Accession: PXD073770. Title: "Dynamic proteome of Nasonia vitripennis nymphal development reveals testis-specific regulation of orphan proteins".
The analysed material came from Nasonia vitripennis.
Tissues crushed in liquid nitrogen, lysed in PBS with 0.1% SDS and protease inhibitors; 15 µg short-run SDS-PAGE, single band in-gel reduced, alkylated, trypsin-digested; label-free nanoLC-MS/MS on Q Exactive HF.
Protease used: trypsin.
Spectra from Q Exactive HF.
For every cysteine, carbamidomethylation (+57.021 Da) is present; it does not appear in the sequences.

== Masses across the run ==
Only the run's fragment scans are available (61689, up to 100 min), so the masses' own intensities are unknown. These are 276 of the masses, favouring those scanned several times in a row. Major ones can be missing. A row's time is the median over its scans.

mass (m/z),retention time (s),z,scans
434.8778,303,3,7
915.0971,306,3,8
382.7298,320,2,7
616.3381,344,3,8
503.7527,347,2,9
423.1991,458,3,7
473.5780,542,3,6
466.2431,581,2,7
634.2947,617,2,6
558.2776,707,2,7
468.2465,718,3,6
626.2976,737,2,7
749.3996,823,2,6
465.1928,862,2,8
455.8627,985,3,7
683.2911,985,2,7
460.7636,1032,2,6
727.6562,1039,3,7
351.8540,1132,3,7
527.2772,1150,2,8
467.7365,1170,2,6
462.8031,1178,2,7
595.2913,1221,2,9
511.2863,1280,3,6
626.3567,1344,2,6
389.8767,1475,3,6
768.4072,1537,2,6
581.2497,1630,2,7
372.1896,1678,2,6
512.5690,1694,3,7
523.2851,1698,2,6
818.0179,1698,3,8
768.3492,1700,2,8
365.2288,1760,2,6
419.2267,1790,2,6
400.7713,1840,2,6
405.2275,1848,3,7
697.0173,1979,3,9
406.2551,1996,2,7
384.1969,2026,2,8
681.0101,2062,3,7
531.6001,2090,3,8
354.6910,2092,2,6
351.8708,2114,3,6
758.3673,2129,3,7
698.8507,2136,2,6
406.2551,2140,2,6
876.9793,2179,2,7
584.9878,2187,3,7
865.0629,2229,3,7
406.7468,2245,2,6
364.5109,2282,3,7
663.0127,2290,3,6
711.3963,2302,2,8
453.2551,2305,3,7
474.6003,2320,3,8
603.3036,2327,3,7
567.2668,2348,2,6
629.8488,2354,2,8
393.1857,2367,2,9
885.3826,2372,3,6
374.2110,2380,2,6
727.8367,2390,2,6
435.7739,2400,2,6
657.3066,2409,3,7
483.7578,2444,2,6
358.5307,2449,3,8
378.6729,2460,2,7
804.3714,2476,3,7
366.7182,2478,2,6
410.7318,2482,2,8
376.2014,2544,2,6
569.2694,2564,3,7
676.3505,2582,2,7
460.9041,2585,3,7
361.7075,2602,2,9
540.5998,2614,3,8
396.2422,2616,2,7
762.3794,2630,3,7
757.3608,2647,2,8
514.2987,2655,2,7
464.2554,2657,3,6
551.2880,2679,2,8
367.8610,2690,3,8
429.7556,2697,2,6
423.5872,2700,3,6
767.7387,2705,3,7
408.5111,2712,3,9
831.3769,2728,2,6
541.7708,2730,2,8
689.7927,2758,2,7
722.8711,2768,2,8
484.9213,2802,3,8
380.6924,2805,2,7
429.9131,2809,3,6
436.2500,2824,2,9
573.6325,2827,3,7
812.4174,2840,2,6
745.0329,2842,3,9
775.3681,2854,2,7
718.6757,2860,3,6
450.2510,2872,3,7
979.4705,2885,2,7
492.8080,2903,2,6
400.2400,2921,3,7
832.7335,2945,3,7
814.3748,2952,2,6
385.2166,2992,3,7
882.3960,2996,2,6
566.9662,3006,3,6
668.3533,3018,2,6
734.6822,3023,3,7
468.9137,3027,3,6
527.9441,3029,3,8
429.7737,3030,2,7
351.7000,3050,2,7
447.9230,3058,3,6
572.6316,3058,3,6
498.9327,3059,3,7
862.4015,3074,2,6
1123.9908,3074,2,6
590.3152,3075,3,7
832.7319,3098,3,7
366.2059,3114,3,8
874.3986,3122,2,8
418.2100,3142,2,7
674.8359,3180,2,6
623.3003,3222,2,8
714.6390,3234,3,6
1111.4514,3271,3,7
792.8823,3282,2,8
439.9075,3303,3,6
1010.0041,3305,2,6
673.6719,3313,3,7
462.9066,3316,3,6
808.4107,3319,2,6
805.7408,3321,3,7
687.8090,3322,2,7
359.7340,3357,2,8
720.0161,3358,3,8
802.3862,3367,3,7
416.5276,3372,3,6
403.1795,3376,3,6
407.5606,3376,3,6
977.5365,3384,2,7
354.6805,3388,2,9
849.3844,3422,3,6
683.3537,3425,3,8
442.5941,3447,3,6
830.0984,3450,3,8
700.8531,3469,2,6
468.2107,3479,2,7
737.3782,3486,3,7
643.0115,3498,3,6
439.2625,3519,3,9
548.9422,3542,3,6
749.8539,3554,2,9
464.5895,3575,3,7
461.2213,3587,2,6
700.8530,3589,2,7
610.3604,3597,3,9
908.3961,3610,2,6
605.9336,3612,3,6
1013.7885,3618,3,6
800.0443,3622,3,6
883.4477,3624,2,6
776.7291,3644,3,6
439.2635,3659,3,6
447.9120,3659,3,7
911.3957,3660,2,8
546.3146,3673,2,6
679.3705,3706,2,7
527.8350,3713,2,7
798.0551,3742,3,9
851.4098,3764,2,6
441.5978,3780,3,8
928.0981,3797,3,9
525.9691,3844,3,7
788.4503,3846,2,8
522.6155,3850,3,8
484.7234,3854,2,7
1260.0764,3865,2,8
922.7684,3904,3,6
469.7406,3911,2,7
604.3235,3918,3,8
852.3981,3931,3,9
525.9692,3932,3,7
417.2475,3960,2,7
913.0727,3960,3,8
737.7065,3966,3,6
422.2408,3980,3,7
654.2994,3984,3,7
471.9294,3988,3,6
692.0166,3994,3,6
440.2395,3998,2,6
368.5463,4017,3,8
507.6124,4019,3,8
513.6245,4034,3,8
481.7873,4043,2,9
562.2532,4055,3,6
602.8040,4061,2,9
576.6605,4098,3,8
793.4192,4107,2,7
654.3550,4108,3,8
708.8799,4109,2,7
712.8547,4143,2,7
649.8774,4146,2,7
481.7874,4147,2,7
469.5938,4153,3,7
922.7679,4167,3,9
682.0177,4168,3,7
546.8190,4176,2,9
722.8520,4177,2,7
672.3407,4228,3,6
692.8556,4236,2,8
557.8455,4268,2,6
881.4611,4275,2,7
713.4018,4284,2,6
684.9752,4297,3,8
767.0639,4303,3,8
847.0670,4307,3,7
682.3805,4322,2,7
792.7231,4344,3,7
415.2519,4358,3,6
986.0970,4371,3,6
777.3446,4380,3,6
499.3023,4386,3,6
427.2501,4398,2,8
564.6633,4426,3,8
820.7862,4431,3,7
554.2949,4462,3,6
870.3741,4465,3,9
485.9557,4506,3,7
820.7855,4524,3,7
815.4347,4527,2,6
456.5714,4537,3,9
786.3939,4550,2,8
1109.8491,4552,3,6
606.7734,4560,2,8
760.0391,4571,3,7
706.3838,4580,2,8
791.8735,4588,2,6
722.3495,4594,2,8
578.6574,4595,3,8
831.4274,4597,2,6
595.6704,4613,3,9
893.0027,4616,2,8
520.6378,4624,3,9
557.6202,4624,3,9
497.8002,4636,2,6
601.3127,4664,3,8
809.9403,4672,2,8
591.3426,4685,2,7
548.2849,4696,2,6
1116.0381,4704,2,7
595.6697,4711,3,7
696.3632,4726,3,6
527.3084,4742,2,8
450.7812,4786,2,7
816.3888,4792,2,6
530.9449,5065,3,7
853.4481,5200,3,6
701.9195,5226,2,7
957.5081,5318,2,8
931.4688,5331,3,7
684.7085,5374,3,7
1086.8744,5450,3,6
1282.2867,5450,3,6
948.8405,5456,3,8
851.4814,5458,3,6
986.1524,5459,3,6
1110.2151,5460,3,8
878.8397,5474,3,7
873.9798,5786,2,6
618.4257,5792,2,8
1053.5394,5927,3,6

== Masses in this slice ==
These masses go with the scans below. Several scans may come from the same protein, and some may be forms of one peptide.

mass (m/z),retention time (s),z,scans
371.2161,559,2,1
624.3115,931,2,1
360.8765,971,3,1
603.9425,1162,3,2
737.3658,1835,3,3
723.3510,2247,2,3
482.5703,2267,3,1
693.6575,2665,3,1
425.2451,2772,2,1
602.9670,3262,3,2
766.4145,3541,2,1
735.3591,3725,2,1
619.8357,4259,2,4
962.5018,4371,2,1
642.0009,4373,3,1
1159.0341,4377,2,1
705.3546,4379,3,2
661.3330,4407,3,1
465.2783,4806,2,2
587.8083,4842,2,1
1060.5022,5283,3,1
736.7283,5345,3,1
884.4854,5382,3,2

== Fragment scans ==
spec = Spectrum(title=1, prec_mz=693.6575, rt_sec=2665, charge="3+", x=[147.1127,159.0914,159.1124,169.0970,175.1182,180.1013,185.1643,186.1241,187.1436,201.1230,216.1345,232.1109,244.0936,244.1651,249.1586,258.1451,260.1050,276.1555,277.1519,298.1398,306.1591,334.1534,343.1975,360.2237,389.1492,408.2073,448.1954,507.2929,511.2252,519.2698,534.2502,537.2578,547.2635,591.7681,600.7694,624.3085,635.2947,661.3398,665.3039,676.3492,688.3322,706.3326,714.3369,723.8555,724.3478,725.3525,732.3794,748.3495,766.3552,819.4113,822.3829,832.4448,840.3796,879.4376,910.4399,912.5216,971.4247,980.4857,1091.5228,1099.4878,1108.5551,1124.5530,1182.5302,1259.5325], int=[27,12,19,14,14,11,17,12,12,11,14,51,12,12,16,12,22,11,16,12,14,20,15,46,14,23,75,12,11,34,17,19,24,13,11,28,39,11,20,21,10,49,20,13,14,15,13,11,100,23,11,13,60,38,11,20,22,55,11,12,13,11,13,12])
What it could be:
1) GASHSALTDMQTITQESSSK (0.99)
Peak assignments: 147.1127 y1, 408.2073 y4, 537.2578 y5, 665.3039 y6, 766.3552 y7, 879.4376 y8, 980.4857 y9, 1108.5551 y10, 511.2252 b6, 624.3085 b7, 725.3525 b8, 840.3796 b9, 971.4247 b10, 1099.4878 b11, 600.7694 b12^2, 216.1345 y2-18, 748.3495 y7-18, 1091.5228 y10-17, 822.3829 b9-18, 1182.5302 b12-18, 591.7681 b12-18^2, 343.1975 int. QTI

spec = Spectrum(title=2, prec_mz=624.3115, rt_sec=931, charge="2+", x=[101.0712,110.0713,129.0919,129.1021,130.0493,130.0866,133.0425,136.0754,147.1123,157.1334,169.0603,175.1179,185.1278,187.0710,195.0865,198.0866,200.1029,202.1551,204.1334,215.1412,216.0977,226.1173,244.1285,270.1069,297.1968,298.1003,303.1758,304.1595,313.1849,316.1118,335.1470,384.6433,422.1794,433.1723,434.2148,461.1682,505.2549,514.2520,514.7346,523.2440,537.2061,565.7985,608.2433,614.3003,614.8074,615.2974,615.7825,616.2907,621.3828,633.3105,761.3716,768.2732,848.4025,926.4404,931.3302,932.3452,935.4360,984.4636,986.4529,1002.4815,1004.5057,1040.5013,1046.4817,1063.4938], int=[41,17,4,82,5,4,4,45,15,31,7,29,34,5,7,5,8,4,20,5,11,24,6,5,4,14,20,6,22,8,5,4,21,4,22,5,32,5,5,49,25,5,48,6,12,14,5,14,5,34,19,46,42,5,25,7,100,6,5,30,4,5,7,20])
What it could be:
1) LAQSSQQAMQR (0.99)
Peak assignments: 175.1179 y1, 303.1758 y2, 434.2148 y3, 505.2549 y4, 633.3105 y5, 761.3716 y6, 848.4025 y7, 935.4360 y8, 1063.4938 y9, 185.1278 b2, 313.1849 b3, 615.2974 b6, 616.2907 y5-17, 1046.4817 y9-17, 523.2440 y9-18^2, 157.1334 a2, 198.0866 int. QS-18, 200.1029 int. AQ, 216.0977 int. QS, 101.0712 imm(Q)

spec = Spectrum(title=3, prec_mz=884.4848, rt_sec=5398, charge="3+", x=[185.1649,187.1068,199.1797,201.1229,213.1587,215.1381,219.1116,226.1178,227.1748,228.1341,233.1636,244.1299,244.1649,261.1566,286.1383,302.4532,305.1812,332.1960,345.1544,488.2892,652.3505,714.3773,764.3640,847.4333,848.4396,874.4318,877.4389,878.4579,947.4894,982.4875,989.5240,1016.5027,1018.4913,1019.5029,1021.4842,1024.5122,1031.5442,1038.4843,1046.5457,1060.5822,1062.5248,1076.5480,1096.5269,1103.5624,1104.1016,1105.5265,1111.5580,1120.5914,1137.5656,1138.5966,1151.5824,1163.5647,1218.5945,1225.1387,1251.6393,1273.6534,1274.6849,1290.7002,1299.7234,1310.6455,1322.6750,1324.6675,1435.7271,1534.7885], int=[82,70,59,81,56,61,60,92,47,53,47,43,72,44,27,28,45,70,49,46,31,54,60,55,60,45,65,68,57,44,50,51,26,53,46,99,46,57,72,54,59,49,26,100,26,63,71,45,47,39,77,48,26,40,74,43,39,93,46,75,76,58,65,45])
What it could be:
1) TVDKDLFNEALLGLEIFDRELAK picked at isotope +2 (0.60)
Peak assignments: 878.4579 y7, 1120.5914 y9, 1290.7002 y11, 989.5240 y17^2, 1225.1387 y21^2, 1274.6849 y22^2, 201.1229 b2, 1062.5248 b9, 714.3773 y6-17, 1103.5624 y9-17, 1273.6534 y11-17, 1151.5824 b20-17^2

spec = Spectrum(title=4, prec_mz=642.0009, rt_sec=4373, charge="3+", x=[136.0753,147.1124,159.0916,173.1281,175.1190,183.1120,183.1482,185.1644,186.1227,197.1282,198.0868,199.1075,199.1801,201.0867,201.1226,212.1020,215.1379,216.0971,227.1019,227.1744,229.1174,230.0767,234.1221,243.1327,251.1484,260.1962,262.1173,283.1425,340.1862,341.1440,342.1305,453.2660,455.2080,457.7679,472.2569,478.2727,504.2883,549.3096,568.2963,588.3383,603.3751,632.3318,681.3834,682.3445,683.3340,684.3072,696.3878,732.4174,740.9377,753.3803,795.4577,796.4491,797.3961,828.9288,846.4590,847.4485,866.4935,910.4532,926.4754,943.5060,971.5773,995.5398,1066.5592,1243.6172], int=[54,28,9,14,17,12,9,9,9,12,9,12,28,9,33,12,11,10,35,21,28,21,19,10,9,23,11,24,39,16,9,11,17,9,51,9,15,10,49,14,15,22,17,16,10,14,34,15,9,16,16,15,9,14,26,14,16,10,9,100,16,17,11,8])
What it could be:
1) IDPELIDNAPNETIEIK (0.99)
Peak assignments: 147.1124 y1, 260.1962 y2, 603.3751 y5, 732.4174 y6, 846.4590 y7, 943.5060 y8, 472.2569 y8^2, 1243.6172 y11, 229.1174 b2, 455.2080 b4, 568.2963 b5, 681.3834 b6, 910.4532 b8, 926.4754 y8-17, 201.1226 a2, 340.1862 int. PEL, 341.1440 int. PNE, 342.1305 int. DPE, 453.2660 int. PELI

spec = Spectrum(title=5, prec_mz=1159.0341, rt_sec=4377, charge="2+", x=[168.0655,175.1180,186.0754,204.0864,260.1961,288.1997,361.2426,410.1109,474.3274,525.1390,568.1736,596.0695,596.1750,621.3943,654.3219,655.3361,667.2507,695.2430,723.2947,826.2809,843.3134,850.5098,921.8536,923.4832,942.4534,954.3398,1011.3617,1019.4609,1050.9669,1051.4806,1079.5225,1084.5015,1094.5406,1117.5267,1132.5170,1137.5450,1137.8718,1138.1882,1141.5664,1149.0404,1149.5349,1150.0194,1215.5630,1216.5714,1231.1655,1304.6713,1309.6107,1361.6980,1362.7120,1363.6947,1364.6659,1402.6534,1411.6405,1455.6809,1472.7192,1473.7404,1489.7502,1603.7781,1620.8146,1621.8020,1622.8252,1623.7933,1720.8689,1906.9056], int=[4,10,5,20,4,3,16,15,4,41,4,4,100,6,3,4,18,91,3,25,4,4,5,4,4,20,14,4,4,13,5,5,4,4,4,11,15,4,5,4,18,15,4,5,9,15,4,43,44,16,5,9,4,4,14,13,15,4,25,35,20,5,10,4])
What it could be: no reliable match

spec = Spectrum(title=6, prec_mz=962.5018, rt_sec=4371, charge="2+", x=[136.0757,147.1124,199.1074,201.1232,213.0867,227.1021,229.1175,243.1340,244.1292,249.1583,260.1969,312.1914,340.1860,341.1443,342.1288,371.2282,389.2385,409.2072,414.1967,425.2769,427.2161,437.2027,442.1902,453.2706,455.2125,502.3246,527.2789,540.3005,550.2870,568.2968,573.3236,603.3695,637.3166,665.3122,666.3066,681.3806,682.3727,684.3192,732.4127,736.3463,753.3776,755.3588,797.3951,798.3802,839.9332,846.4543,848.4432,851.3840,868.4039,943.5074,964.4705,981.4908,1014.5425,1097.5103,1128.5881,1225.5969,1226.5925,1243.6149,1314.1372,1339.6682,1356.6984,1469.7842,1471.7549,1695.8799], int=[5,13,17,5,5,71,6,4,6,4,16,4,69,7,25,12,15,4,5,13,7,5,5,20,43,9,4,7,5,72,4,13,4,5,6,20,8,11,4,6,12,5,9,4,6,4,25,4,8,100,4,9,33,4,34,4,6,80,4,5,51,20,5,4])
Same neutral mass as scan 4, in a different charge state and at about the same time. Recurring here: scan 4's b6, y1, y2, y5, y6, y7, y8 and y11.
What it could be:
1) IDPELIDNAPNETIEIK (0.99)
Peak assignments: 147.1124 y1, 260.1969 y2, 389.2385 y3, 502.3246 y4, 603.3695 y5, 732.4127 y6, 846.4543 y7, 943.5074 y8, 1014.5425 y9, 1128.5881 y10, 1243.6149 y11, 1356.6984 y12, 1469.7842 y13, 1695.8799 y15, 848.4432 y15^2, 229.1175 b2, 455.2125 b4, 568.2968 b5, 681.3806 b6, 981.4908 b9, 371.2282 y3-18, 1225.5969 y11-18, 1226.5925 y11-17, 1339.6682 y12-17, 839.9332 y15-17^2, 437.2027 b4-18, 550.2870 b5-18, 201.1232 a2, 427.2161 a4, 540.3005 a5, 199.1074 int. PE-28, 213.0867 int. DP, 227.1021 int. PE, 243.1340 int. EL, 340.1860 int. PEL, 341.1443 int. PNE, 342.1288 int. DPE, 414.1967 int. IDNA, 442.1902 int. PNET, 453.2706 int. PELI, 684.3192 int. PNETIE

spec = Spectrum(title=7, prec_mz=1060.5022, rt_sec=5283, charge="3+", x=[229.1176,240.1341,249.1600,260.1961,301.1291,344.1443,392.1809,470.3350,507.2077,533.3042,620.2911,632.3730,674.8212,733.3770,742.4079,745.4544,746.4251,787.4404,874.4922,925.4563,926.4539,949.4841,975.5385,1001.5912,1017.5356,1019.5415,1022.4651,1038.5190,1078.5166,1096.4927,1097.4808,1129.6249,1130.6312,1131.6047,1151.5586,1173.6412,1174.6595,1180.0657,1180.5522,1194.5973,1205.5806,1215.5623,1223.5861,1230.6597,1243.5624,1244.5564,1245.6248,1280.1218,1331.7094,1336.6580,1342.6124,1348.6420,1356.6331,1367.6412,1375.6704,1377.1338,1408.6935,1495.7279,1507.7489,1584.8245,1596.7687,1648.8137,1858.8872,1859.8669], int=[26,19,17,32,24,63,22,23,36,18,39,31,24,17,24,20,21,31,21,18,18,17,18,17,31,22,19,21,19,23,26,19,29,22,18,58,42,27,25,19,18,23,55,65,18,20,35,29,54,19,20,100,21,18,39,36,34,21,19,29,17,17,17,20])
What it could be:
1) DLDYLISGFETLTNTFPSGASSSNSSSKPR picked at isotope +1 (0.90)
Peak assignments: 949.4841 y9, 1348.6420 y14, 674.8212 y14^2, 1495.7279 y15, 1596.7687 y16, 1151.5586 y22^2, 1180.0657 y23^2, 1223.5861 y24^2, 1280.1218 y25^2, 1336.6580 y26^2, 229.1176 b2, 344.1443 b3, 507.2077 b4, 620.2911 b5, 733.3770 b6, 392.1809 int. LDY

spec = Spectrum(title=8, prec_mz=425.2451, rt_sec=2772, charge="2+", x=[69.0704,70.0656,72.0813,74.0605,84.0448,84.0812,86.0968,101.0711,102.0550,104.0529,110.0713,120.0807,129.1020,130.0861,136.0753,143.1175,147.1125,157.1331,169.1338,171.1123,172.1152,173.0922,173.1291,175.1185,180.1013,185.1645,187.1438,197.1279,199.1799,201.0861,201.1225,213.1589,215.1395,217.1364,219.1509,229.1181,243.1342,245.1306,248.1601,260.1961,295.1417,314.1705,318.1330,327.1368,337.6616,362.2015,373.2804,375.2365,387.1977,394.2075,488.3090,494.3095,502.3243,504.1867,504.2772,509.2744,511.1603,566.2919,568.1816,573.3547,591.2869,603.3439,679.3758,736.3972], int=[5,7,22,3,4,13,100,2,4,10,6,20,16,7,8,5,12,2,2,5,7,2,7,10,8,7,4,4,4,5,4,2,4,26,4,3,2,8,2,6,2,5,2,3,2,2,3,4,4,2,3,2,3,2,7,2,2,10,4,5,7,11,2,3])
What it could be:
1) LGIGFNTK (0.99)
Peak assignments: 147.1125 y1, 248.1601 y2, 362.2015 y3, 509.2744 y4, 566.2919 y5, 679.3758 y6, 736.3972 y7, 171.1123 b2, 129.1020 y1-18, 130.0861 y1-17, 143.1175 a2, 74.0605 imm(T), 84.0812 imm(K-17), 86.0968 imm(L/I), 120.0807 imm(F)

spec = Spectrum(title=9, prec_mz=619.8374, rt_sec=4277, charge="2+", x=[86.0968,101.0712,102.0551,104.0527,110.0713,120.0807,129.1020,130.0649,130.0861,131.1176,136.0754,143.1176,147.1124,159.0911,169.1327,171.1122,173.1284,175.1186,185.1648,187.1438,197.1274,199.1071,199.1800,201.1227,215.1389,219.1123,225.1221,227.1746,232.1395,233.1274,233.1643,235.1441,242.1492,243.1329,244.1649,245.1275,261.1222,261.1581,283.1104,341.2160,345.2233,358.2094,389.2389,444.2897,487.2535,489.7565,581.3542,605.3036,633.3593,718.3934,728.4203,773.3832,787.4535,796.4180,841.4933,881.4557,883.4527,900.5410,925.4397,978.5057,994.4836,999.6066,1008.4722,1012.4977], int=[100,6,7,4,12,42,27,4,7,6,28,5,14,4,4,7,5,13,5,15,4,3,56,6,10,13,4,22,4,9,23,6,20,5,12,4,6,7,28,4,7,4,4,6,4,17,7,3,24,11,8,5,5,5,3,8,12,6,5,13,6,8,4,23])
What it could be:
1) LLESYPFLEK (0.99)
Peak assignments: 147.1124 y1, 389.2389 y3, 633.3593 y5, 796.4180 y6, 883.4527 y7, 1012.4977 y8, 227.1746 b2, 129.1020 y1-18, 130.0861 y1-17, 994.4836 y8-18, 199.1800 a2, 215.1389 int. LE-28, 225.1221 int. LE-18, 233.1274 int. YP-28, 243.1329 int. LE, 245.1275 int. PF, 261.1222 int. YP, 487.2535 int. PFLE, 86.0968 imm(L/I), 102.0551 imm(E), 120.0807 imm(F), 136.0754 imm(Y)
Probable second peptide in the scan: FLPYLQCGIK [z=2] - 261.1581 b2, 358.2094 b3, 605.3036 y5, 718.3934 y6, 881.4557 y7, 978.5057 y8

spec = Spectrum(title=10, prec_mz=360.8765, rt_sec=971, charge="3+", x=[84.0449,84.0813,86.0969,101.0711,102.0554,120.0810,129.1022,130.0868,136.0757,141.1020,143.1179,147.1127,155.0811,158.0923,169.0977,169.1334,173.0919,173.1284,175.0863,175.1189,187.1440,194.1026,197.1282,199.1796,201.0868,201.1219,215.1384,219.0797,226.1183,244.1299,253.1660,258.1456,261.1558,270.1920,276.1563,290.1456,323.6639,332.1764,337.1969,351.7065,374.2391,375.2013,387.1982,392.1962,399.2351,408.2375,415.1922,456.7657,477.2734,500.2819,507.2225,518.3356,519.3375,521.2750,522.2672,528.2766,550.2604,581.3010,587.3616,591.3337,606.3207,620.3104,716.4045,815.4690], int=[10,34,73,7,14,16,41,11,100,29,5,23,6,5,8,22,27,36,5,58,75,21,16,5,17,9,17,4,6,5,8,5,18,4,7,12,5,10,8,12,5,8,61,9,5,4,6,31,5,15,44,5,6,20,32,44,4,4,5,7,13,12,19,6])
What it could be:
1) APPVENGKLR (0.99)
Peak assignments: 175.1189 y1, 587.3616 y5, 716.4045 y6, 815.4690 y7, 408.2375 y7^2, 456.7657 y8^2, 337.1969 y9^3, 169.0977 b2, 158.0923 y1-17, 270.1920 y2-18, 399.2351 y7-18^2, 141.1020 a2, 84.0449 imm(E-18), 84.0813 imm(K-17), 86.0969 imm(L/I), 102.0554 imm(E)

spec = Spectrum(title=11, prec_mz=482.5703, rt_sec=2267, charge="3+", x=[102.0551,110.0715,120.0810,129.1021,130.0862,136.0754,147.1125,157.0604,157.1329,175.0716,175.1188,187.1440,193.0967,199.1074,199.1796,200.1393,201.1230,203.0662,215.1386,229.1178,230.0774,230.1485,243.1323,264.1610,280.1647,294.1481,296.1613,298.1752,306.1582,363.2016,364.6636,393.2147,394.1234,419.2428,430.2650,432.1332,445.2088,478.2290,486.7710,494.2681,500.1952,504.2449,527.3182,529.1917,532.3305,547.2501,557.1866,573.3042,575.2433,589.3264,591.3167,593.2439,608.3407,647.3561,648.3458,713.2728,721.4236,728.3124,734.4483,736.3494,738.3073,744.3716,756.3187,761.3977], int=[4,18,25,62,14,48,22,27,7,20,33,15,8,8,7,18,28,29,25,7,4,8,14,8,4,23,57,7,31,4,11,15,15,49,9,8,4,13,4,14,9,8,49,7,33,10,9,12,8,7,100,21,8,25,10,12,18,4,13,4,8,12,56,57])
What it could be:
1) AKYDDYVPTVM[Oxidation]K (0.99)
Peak assignments: 147.1125 y1, 294.1481 y2, 393.2147 y3, 494.2681 y4, 591.3167 y5, 296.1613 y5^2, 200.1393 b2, 363.2016 b3, 478.2290 b4, 756.3187 b6, 129.1021 y1-18, 130.0862 y1-17, 230.1485 y2-64, 430.2650 y4-64, 527.3182 y5-64, 573.3042 y5-18, 264.1610 y5-64^2, 575.2433 b5-18, 738.3073 b6-18, 280.1647 int. VPT-18, 298.1752 int. VPT, 394.1234 int. YDD, 445.2088 int. PTVM[Oxidation], 557.1866 int. YDDY, 136.0754 imm(Y)

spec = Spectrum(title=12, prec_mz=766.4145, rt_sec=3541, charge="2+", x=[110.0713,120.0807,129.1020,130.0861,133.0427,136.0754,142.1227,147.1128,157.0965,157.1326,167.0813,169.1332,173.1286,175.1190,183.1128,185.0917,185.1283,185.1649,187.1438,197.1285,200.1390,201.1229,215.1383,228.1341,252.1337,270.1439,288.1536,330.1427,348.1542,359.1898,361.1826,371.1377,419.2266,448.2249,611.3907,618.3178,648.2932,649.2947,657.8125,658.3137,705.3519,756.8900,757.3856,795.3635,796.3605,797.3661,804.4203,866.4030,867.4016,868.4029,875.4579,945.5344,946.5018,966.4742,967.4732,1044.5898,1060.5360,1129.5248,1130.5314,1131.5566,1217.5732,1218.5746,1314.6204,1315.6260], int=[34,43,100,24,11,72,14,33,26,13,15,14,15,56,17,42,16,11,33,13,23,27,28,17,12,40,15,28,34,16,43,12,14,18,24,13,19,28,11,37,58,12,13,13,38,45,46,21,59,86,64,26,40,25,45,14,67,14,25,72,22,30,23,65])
What it could be:
1) LSSLANAAVSSIQDR (0.90)
Peak assignments: 175.1190 y1, 618.3178 y5, 705.3519 y6, 804.4203 y7, 875.4579 y8, 946.5018 y9, 1060.5360 y10, 201.1229 b2, 288.1536 b3, 183.1128 b2-18, 270.1439 b3-18, 173.1286 a2, 359.1898 int. SSLA

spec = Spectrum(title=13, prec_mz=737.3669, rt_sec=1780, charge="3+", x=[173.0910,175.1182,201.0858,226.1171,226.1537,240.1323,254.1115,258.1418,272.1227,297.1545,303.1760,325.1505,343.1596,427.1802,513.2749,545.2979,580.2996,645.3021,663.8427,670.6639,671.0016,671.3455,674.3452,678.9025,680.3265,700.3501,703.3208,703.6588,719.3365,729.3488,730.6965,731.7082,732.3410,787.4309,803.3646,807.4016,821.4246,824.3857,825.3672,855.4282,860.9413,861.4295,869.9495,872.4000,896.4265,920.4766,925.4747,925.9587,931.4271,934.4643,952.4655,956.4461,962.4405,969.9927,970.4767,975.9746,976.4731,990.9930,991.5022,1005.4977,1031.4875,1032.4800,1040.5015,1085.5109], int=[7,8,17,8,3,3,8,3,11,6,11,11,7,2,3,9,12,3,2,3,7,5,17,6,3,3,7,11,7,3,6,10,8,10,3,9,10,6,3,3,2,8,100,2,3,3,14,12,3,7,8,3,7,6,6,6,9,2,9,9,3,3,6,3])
What it could be:
1) EAAAEPPKNEEEKIEIEQR (0.99)
Peak assignments: 175.1182 y1, 303.1760 y2, 545.2979 y4, 674.3452 y5, 787.4309 y6, 821.4246 y13^2, 869.9495 y14^2, 934.4643 y15^2, 969.9927 y16^2, 1005.4977 y17^2, 201.0858 b2, 272.1227 b3, 343.1596 b4, 860.9413 y14-18^2, 861.4295 y14-17^2, 925.4747 y15-18^2, 925.9587 y15-17^2, 254.1115 b3-18, 325.1505 b4-18, 703.3208 b13-18^2, 824.3857 b15-18^2, 173.0910 a2, 226.1537 int. PK, 240.1323 int. EK-18, 258.1418 int. EK

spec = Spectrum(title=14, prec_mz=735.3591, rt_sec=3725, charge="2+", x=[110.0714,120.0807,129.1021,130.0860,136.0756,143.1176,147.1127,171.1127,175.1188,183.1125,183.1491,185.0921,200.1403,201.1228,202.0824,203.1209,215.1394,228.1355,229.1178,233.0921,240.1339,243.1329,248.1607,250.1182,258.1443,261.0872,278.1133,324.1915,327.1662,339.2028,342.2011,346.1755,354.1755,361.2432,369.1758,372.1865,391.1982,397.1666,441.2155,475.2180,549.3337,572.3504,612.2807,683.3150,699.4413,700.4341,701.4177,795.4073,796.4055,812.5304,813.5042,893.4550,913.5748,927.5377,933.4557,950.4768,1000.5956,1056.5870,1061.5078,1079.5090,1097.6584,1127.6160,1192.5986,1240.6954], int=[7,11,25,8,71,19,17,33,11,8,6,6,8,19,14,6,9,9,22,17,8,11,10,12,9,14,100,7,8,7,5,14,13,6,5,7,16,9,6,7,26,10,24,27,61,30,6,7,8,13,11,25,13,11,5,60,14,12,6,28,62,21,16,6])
What it could be:
1) YNLEGPIAGNYMK (0.99)
Peak assignments: 147.1127 y1, 441.2155 y3, 612.2807 y5, 683.3150 y6, 796.4055 y7, 893.4550 y8, 950.4768 y9, 1079.5090 y10, 1192.5986 y11, 278.1133 b2, 391.1982 b3, 129.1021 y1-18, 130.0860 y1-17, 933.4557 y9-17, 1061.5078 y10-18, 261.0872 b2-17, 250.1182 a2, 200.1403 int. NL-28, 215.1394 int. LE-28, 228.1355 int. NL, 243.1329 int. LE, 339.2028 int. GPIA, 136.0756 imm(Y)
Probable second peptide in the scan: VASNPSTLPQLLTK [z=2] - 171.1127 b2, 248.1607 y2, 258.1443 b3, 361.2432 y3, 372.1865 b4, 699.4413 y6, 913.5748 y8, 1097.6584 y10

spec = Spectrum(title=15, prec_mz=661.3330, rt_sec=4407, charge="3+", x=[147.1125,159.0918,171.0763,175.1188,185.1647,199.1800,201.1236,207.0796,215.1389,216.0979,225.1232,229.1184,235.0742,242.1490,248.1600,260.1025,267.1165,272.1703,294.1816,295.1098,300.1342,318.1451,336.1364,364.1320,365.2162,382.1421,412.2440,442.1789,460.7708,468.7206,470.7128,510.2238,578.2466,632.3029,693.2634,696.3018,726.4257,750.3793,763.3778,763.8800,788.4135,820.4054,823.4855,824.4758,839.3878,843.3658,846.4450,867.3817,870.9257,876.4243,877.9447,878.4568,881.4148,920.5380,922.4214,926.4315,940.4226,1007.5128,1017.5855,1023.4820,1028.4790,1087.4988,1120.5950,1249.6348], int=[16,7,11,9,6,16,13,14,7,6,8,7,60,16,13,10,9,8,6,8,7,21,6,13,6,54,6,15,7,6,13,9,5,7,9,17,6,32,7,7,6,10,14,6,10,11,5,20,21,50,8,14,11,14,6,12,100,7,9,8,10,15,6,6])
What it could be:
1) IQTNFEEIEKNAAEAFK (0.99)
Peak assignments: 147.1125 y1, 294.1816 y2, 365.2162 y3, 750.3793 y7, 878.4568 y8, 1007.5128 y9, 1120.5950 y10, 1249.6348 y11, 763.3778 y13^2, 820.4054 y14^2, 870.9257 y15^2, 242.1490 b2, 926.4315 y16-17^2, 225.1232 b2-17, 1087.4988 b9-17, 763.8800 y13^2+i

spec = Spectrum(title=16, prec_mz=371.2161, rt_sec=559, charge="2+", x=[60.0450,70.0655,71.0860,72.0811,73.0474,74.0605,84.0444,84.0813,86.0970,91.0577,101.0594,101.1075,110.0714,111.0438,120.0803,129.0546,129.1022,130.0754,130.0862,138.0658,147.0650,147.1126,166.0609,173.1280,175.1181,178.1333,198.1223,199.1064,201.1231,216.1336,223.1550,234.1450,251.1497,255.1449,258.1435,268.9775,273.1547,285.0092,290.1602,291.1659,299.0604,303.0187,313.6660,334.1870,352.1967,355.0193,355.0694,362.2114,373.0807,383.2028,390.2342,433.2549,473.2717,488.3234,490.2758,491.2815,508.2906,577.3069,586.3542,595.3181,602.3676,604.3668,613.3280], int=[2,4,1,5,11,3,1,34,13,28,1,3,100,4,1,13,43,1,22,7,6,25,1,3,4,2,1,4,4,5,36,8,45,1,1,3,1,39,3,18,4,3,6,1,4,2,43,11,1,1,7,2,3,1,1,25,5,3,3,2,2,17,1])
What it could be:
1) HLTVGSK (0.99)
Peak assignments: 147.1126 y1, 234.1450 y2, 291.1659 y3, 390.2342 y4, 491.2815 y5, 604.3668 y6, 251.1497 b2, 352.1967 b3, 508.2906 b5, 595.3181 b6, 129.1022 y1-18, 130.0862 y1-17, 216.1336 y2-18, 273.1547 y3-18, 473.2717 y5-18, 586.3542 y6-18, 334.1870 b3-18, 433.2549 b4-18, 490.2758 b5-18, 577.3069 b6-18, 223.1550 a2, 362.2114 precursor-18^2, 173.1280 int. TV-28, 201.1231 int. TV, 258.1435 int. TVG, 60.0450 imm(S), 72.0811 imm(V), 74.0605 imm(T), 84.0813 imm(K-17), 86.0970 imm(L/I), 101.1075 imm(K), 110.0714 imm(H)

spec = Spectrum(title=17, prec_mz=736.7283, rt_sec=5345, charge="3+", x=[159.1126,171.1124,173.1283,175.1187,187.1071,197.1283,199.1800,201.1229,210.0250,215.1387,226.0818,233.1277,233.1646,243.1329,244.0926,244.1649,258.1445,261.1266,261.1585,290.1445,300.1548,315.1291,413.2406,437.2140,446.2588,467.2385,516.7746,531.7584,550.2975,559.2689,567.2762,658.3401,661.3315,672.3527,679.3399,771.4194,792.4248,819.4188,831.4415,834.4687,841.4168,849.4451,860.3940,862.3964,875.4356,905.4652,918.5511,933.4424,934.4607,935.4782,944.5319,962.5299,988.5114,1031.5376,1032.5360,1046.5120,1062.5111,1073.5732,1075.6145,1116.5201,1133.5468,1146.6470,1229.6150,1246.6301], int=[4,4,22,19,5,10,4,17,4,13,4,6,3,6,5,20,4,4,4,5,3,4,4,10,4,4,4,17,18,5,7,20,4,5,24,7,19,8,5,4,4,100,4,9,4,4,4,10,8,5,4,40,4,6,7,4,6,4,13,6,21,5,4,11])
What it could be:
1) TVDKDLFNEALLGLEIFDR (0.90)
Peak assignments: 175.1187 y1, 290.1445 y2, 437.2140 y3, 550.2975 y4, 679.3399 y5, 792.4248 y6, 849.4451 y7, 962.5299 y8, 1075.6145 y9, 1146.6470 y10, 201.1229 b2, 559.2689 b5, 672.3527 b6, 819.4188 b7, 467.2385 b8^2, 1062.5111 b9, 531.7584 b9^2, 1133.5468 b10, 567.2762 b10^2, 1246.6301 b11, 661.3315 y5-18, 831.4415 y7-18, 1116.5201 b10-17, 173.1283 a2, 171.1124 int. LG, 215.1387 int. LE-28, 226.0818 int. NE-18, 233.1646 int. LF-28, 243.1329 int. LE, 244.0926 int. NE, 261.1585 int. LF, 300.1548 int. GLE, 315.1291 int. NEA, 413.2406 int. LGLE

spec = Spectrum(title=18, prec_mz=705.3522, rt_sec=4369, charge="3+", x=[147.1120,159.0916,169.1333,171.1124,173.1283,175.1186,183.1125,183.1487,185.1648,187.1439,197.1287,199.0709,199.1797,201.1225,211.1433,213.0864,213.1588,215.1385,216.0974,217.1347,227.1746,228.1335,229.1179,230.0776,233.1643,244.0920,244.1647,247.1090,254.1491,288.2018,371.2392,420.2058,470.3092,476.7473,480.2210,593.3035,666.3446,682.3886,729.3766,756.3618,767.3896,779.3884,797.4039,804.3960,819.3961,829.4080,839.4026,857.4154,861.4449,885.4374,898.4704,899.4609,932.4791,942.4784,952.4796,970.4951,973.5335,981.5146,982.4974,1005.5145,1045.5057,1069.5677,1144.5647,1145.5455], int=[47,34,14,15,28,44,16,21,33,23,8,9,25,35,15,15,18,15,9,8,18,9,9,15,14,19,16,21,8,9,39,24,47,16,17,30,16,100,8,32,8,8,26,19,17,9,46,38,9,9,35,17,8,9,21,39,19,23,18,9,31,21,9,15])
What it could be:
1) HEGGVLYTLVM[Oxidation]TDPDVPVR (0.90)
Peak assignments: 175.1186 y1, 371.2392 y3, 470.3092 y4, 682.3886 y6, 898.4704 y8, 1045.5057 y9, 1144.5647 y10, 480.2210 b5, 593.3035 b6, 756.3618 b7, 857.4154 b8, 970.4951 b9, 1069.5677 b10, 839.4026 b8-18, 420.2058 b8-18^2, 952.4796 b9-18, 476.7473 b9-18^2, 169.1333 int. VP-28, 185.1648 int. VL-28, 187.1439 int. TL-28, 197.1287 int. VP, 213.0864 int. DP, 213.1588 int. VL, 215.1385 int. TL, 244.0920 int. EGG, 247.1090 int. VM[Oxidation]

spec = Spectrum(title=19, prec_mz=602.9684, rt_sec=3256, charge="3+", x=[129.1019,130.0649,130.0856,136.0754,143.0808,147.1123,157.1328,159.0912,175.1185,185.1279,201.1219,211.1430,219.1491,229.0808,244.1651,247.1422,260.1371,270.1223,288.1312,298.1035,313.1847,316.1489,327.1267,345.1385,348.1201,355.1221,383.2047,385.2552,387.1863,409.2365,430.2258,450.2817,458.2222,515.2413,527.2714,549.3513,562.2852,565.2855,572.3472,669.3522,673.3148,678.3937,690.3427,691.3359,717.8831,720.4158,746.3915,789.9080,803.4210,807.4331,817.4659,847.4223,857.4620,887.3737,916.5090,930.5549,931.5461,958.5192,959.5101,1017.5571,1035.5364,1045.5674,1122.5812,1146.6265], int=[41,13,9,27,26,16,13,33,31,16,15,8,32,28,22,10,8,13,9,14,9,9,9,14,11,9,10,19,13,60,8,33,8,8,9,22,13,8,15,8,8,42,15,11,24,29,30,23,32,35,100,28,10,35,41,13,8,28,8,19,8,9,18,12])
What it could be:
1) [Acetyl]-ADSGPSKSDIEEVFKR (0.99)
Peak assignments: 175.1185 y1, 450.2817 y3, 549.3513 y4, 678.3937 y5, 807.4331 y6, 1035.5364 y8, 1122.5812 y9, 669.3522 y11^2, 717.8831 y12^2, 746.3915 y13^2, 789.9080 y14^2, 847.4223 y15^2, 565.2855 y15^3, 229.0808 b2, 887.3737 b9, 298.1035 b3-18, 355.1221 b4-18, 313.1847 int. PSK, 316.1489 int. SDI, 515.2413 int. PSKSD
Probable second peptide in the scan: AASDIAMTDLPPTHPIR [z=3] - 143.0808 b2, 345.1385 b4, 385.2552 y3, 458.2222 b5, 720.4158 y6, 817.4659 y7, 930.5549 y8, 1146.6265 y10

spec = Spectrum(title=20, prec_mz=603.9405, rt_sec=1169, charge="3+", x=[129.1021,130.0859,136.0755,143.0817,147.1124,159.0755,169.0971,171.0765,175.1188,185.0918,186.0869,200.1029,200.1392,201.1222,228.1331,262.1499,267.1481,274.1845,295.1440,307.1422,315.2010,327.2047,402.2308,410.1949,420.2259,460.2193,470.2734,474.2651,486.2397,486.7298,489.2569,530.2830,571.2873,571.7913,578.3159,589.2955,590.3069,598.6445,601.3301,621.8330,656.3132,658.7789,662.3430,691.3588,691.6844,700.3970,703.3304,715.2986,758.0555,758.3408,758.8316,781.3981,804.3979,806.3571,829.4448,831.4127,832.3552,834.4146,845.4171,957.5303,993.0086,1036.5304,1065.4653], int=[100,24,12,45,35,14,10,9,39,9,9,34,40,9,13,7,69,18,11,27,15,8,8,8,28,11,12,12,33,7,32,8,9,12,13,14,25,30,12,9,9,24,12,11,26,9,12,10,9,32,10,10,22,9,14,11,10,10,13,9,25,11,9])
What it could be:
1) FFAQHNCTTNDAQQK (0.99)
Peak assignments: 147.1124 y1, 474.2651 y4, 589.2955 y5, 703.3304 y6, 804.3979 y7, 1065.4653 y9, 658.7789 y11^2, 758.3408 y13^2, 295.1440 b2, 832.3552 b14^2, 129.1021 y1-18, 130.0859 y1-17, 571.2873 y5-18, 307.1422 b5-18^2, 267.1481 a2

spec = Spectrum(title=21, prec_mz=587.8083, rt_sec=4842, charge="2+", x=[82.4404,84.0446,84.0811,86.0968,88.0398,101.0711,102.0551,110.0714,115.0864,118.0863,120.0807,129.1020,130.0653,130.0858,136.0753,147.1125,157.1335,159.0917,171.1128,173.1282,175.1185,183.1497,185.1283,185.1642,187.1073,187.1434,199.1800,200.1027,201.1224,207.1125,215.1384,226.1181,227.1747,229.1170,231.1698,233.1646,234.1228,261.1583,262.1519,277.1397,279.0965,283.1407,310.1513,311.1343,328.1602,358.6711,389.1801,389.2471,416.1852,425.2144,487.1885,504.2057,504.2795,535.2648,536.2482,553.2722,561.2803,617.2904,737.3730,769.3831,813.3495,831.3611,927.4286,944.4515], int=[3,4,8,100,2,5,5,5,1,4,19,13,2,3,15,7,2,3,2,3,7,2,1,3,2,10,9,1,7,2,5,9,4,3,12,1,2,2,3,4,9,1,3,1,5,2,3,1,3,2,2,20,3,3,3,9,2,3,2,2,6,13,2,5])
What it could be:
1) QAGAPQYDLLV (0.99)
Peak assignments: 118.0863 y1, 231.1698 y2, 200.1027 b2, 328.1602 b4, 425.2144 b5, 553.2722 b6, 831.3611 b8, 944.4515 b9, 310.1513 b4-18, 311.1343 b4-17, 535.2648 b6-18, 536.2482 b6-17, 813.3495 b8-18, 101.0711 a1, 199.1800 int. LL-28, 201.1224 int. DL-28, 226.1181 int. PQ, 227.1747 int. LL, 229.1170 int. DL, 279.0965 int. YD, 389.1801 int. PQY, 504.2057 int. PQYD, 617.2904 int. PQYDL, 84.0446 imm(Q-17), 86.0968 imm(L/I), 88.0398 imm(D), 136.0753 imm(Y)

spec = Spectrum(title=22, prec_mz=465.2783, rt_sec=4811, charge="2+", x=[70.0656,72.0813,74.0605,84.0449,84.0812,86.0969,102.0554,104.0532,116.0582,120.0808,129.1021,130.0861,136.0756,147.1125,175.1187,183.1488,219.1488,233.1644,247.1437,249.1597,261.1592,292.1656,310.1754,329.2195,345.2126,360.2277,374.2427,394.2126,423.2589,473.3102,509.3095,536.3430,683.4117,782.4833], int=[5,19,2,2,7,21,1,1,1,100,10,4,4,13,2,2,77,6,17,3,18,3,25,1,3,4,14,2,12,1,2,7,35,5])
What it could be:
1) FVFLLYK (0.99)
Peak assignments: 147.1125 y1, 310.1754 y2, 423.2589 y3, 536.3430 y4, 683.4117 y5, 782.4833 y6, 247.1437 b2, 394.2126 b3, 129.1021 y1-18, 130.0861 y1-17, 292.1656 y2-18, 219.1488 a2, 233.1644 int. FL-28, 261.1592 int. FL, 360.2277 int. VFL, 374.2427 int. FLL, 473.3102 int. VFLL, 72.0813 imm(V), 84.0812 imm(K-17), 86.0969 imm(L/I), 120.0808 imm(F), 136.0756 imm(Y)

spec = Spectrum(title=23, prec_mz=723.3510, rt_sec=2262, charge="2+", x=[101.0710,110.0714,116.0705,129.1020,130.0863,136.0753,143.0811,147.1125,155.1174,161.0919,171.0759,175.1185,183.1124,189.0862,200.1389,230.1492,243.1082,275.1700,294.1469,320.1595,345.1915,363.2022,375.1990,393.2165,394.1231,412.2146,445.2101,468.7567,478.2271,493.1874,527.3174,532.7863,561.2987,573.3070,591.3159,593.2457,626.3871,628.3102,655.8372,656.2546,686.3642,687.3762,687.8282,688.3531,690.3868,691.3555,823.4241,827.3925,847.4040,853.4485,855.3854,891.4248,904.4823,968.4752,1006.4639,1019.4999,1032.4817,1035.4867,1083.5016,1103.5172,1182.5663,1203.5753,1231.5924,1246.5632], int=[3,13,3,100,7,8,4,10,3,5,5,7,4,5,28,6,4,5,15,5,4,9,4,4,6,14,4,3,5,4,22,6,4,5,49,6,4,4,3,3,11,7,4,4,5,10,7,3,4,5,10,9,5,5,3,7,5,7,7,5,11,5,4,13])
Same neutral mass as scan 11, at another charge and at about the same time. Shared peaks include that scan's b2, b3, b4, y1, y2, y3 and y5.
What it could be:
1) AKYDDYVPTVM[Oxidation]K (0.99)
Peak assignments: 147.1125 y1, 294.1469 y2, 393.2165 y3, 591.3159 y5, 690.3868 y6, 853.4485 y7, 968.4752 y8, 1083.5016 y9, 1246.5632 y10, 687.8282 y11^2, 200.1389 b2, 363.2022 b3, 478.2271 b4, 855.3854 b7, 129.1020 y1-18, 130.0863 y1-17, 230.1492 y2-64, 527.3174 y5-64, 573.3070 y5-18, 626.3871 y6-64, 1019.4999 y9-64, 1182.5663 y10-64, 655.8372 y11-64^2, 183.1124 b2-17, 345.1915 b3-18, 827.3925 a7, 691.3555 precursor-64^2, 394.1231 int. YDD, 445.2101 int. PTVM[Oxidation], 136.0753 imm(Y)

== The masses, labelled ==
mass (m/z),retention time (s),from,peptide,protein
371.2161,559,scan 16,HLTVGSK,Uncharacterized protein (A0A7M7HIQ2)
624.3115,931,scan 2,LAQSSQQAMQR,Arf-GAP domain-containing protein (A0A7M7IPK8)
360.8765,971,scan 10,APPVENGKLR,Uncharacterized protein (A0A7M7HIQ2)
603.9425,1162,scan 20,FFAQHNCTTNDAQQK,Arf-GAP domain-containing protein (A0A7M7IPK8)
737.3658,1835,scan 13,EAAAEPPKNEEEKIEIEQR,Arf-GAP domain-containing protein (A0A7M7IPK8)
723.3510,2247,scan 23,AKYDDYVPTVM[Oxidation]K,Uncharacterized protein (A0A7M7G2U8)
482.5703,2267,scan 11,AKYDDYVPTVM[Oxidation]K,Uncharacterized protein (A0A7M7G2U8)
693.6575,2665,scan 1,GASHSALTDMQTITQESSSK,Arf-GAP domain-containing protein (A0A7M7IPK8)
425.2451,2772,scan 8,LGIGFNTK,Arf-GAP domain-containing protein (A0A7M7IPK8)
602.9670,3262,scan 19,[Acetyl]-ADSGPSKSDIEEVFKR,Arf-GAP domain-containing protein (A0A7M7IPK8)
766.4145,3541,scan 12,LSSLANAAVSSIQDR,Arf-GAP domain-containing protein (A0A7M7IPK8)
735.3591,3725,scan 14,YNLEGPIAGNYMK,Uncharacterized protein (A0A7M7G2U8)
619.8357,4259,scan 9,LLESYPFLEK,PUA domain-containing protein (A0A7M7G8K6)
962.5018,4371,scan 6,IDPELIDNAPNETIEIK,Uncharacterized protein (A0A7M7G2U8)
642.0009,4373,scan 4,IDPELIDNAPNETIEIK,Uncharacterized protein (A0A7M7G2U8)
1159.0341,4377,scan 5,not assigned,-
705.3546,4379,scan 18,HEGGVLYTLVM[Oxidation]TDPDVPVR,Uncharacterized protein (A0A7M7G2U8)
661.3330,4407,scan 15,IQTNFEEIEKNAAEAFK,Arf-GAP domain-containing protein (A0A7M7IPK8)
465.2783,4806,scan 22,FVFLLYK,Uncharacterized protein (A0A7M7G2U8)
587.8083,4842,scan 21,QAGAPQYDLLV,Uncharacterized protein (A0A7M7HIQ2)
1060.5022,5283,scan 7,DLDYLISGFETLTNTFPSGASSSNSSSKPR picked at isotope +1,Arf-GAP domain-containing protein (A0A7M7IPK8)
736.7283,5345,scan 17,TVDKDLFNEALLGLEIFDR,Uncharacterized protein (A0A7M7HIQ2)
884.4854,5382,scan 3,TVDKDLFNEALLGLEIFDRELAK picked at isotope +2 (uncertain),"Uncharacterized protein (A0A7M7HIQ2), if the peptide is right"

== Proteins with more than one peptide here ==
- Scans 1, 2, 7, 8, 12, 13, 15, 19 and 20: 9 peptides of Arf-GAP domain-containing protein (100119166, A0A7M7IPK8). These scans cover residues 2-17, 92-106, 119-129, 261-277, 281-299, 333-340, 342-361, 379-408 and 551-565 of its 568 residues.
- Scans 4, 6, 11, 14, 18, 22 and 23: 5 peptides of Uncharacterized protein (100117546, A0A7M7G2U8). These scans cover residues 29-45, 72-90, 132-138 and 170-194 of its 199 residues.
- Scans 10, 16, 17 and 21: 4 peptides of Uncharacterized protein (A0A7M7HIQ2). These scans cover residues 6-22, 132-150 and 231-241 of its 241 residues. Scan 3 may belong here too.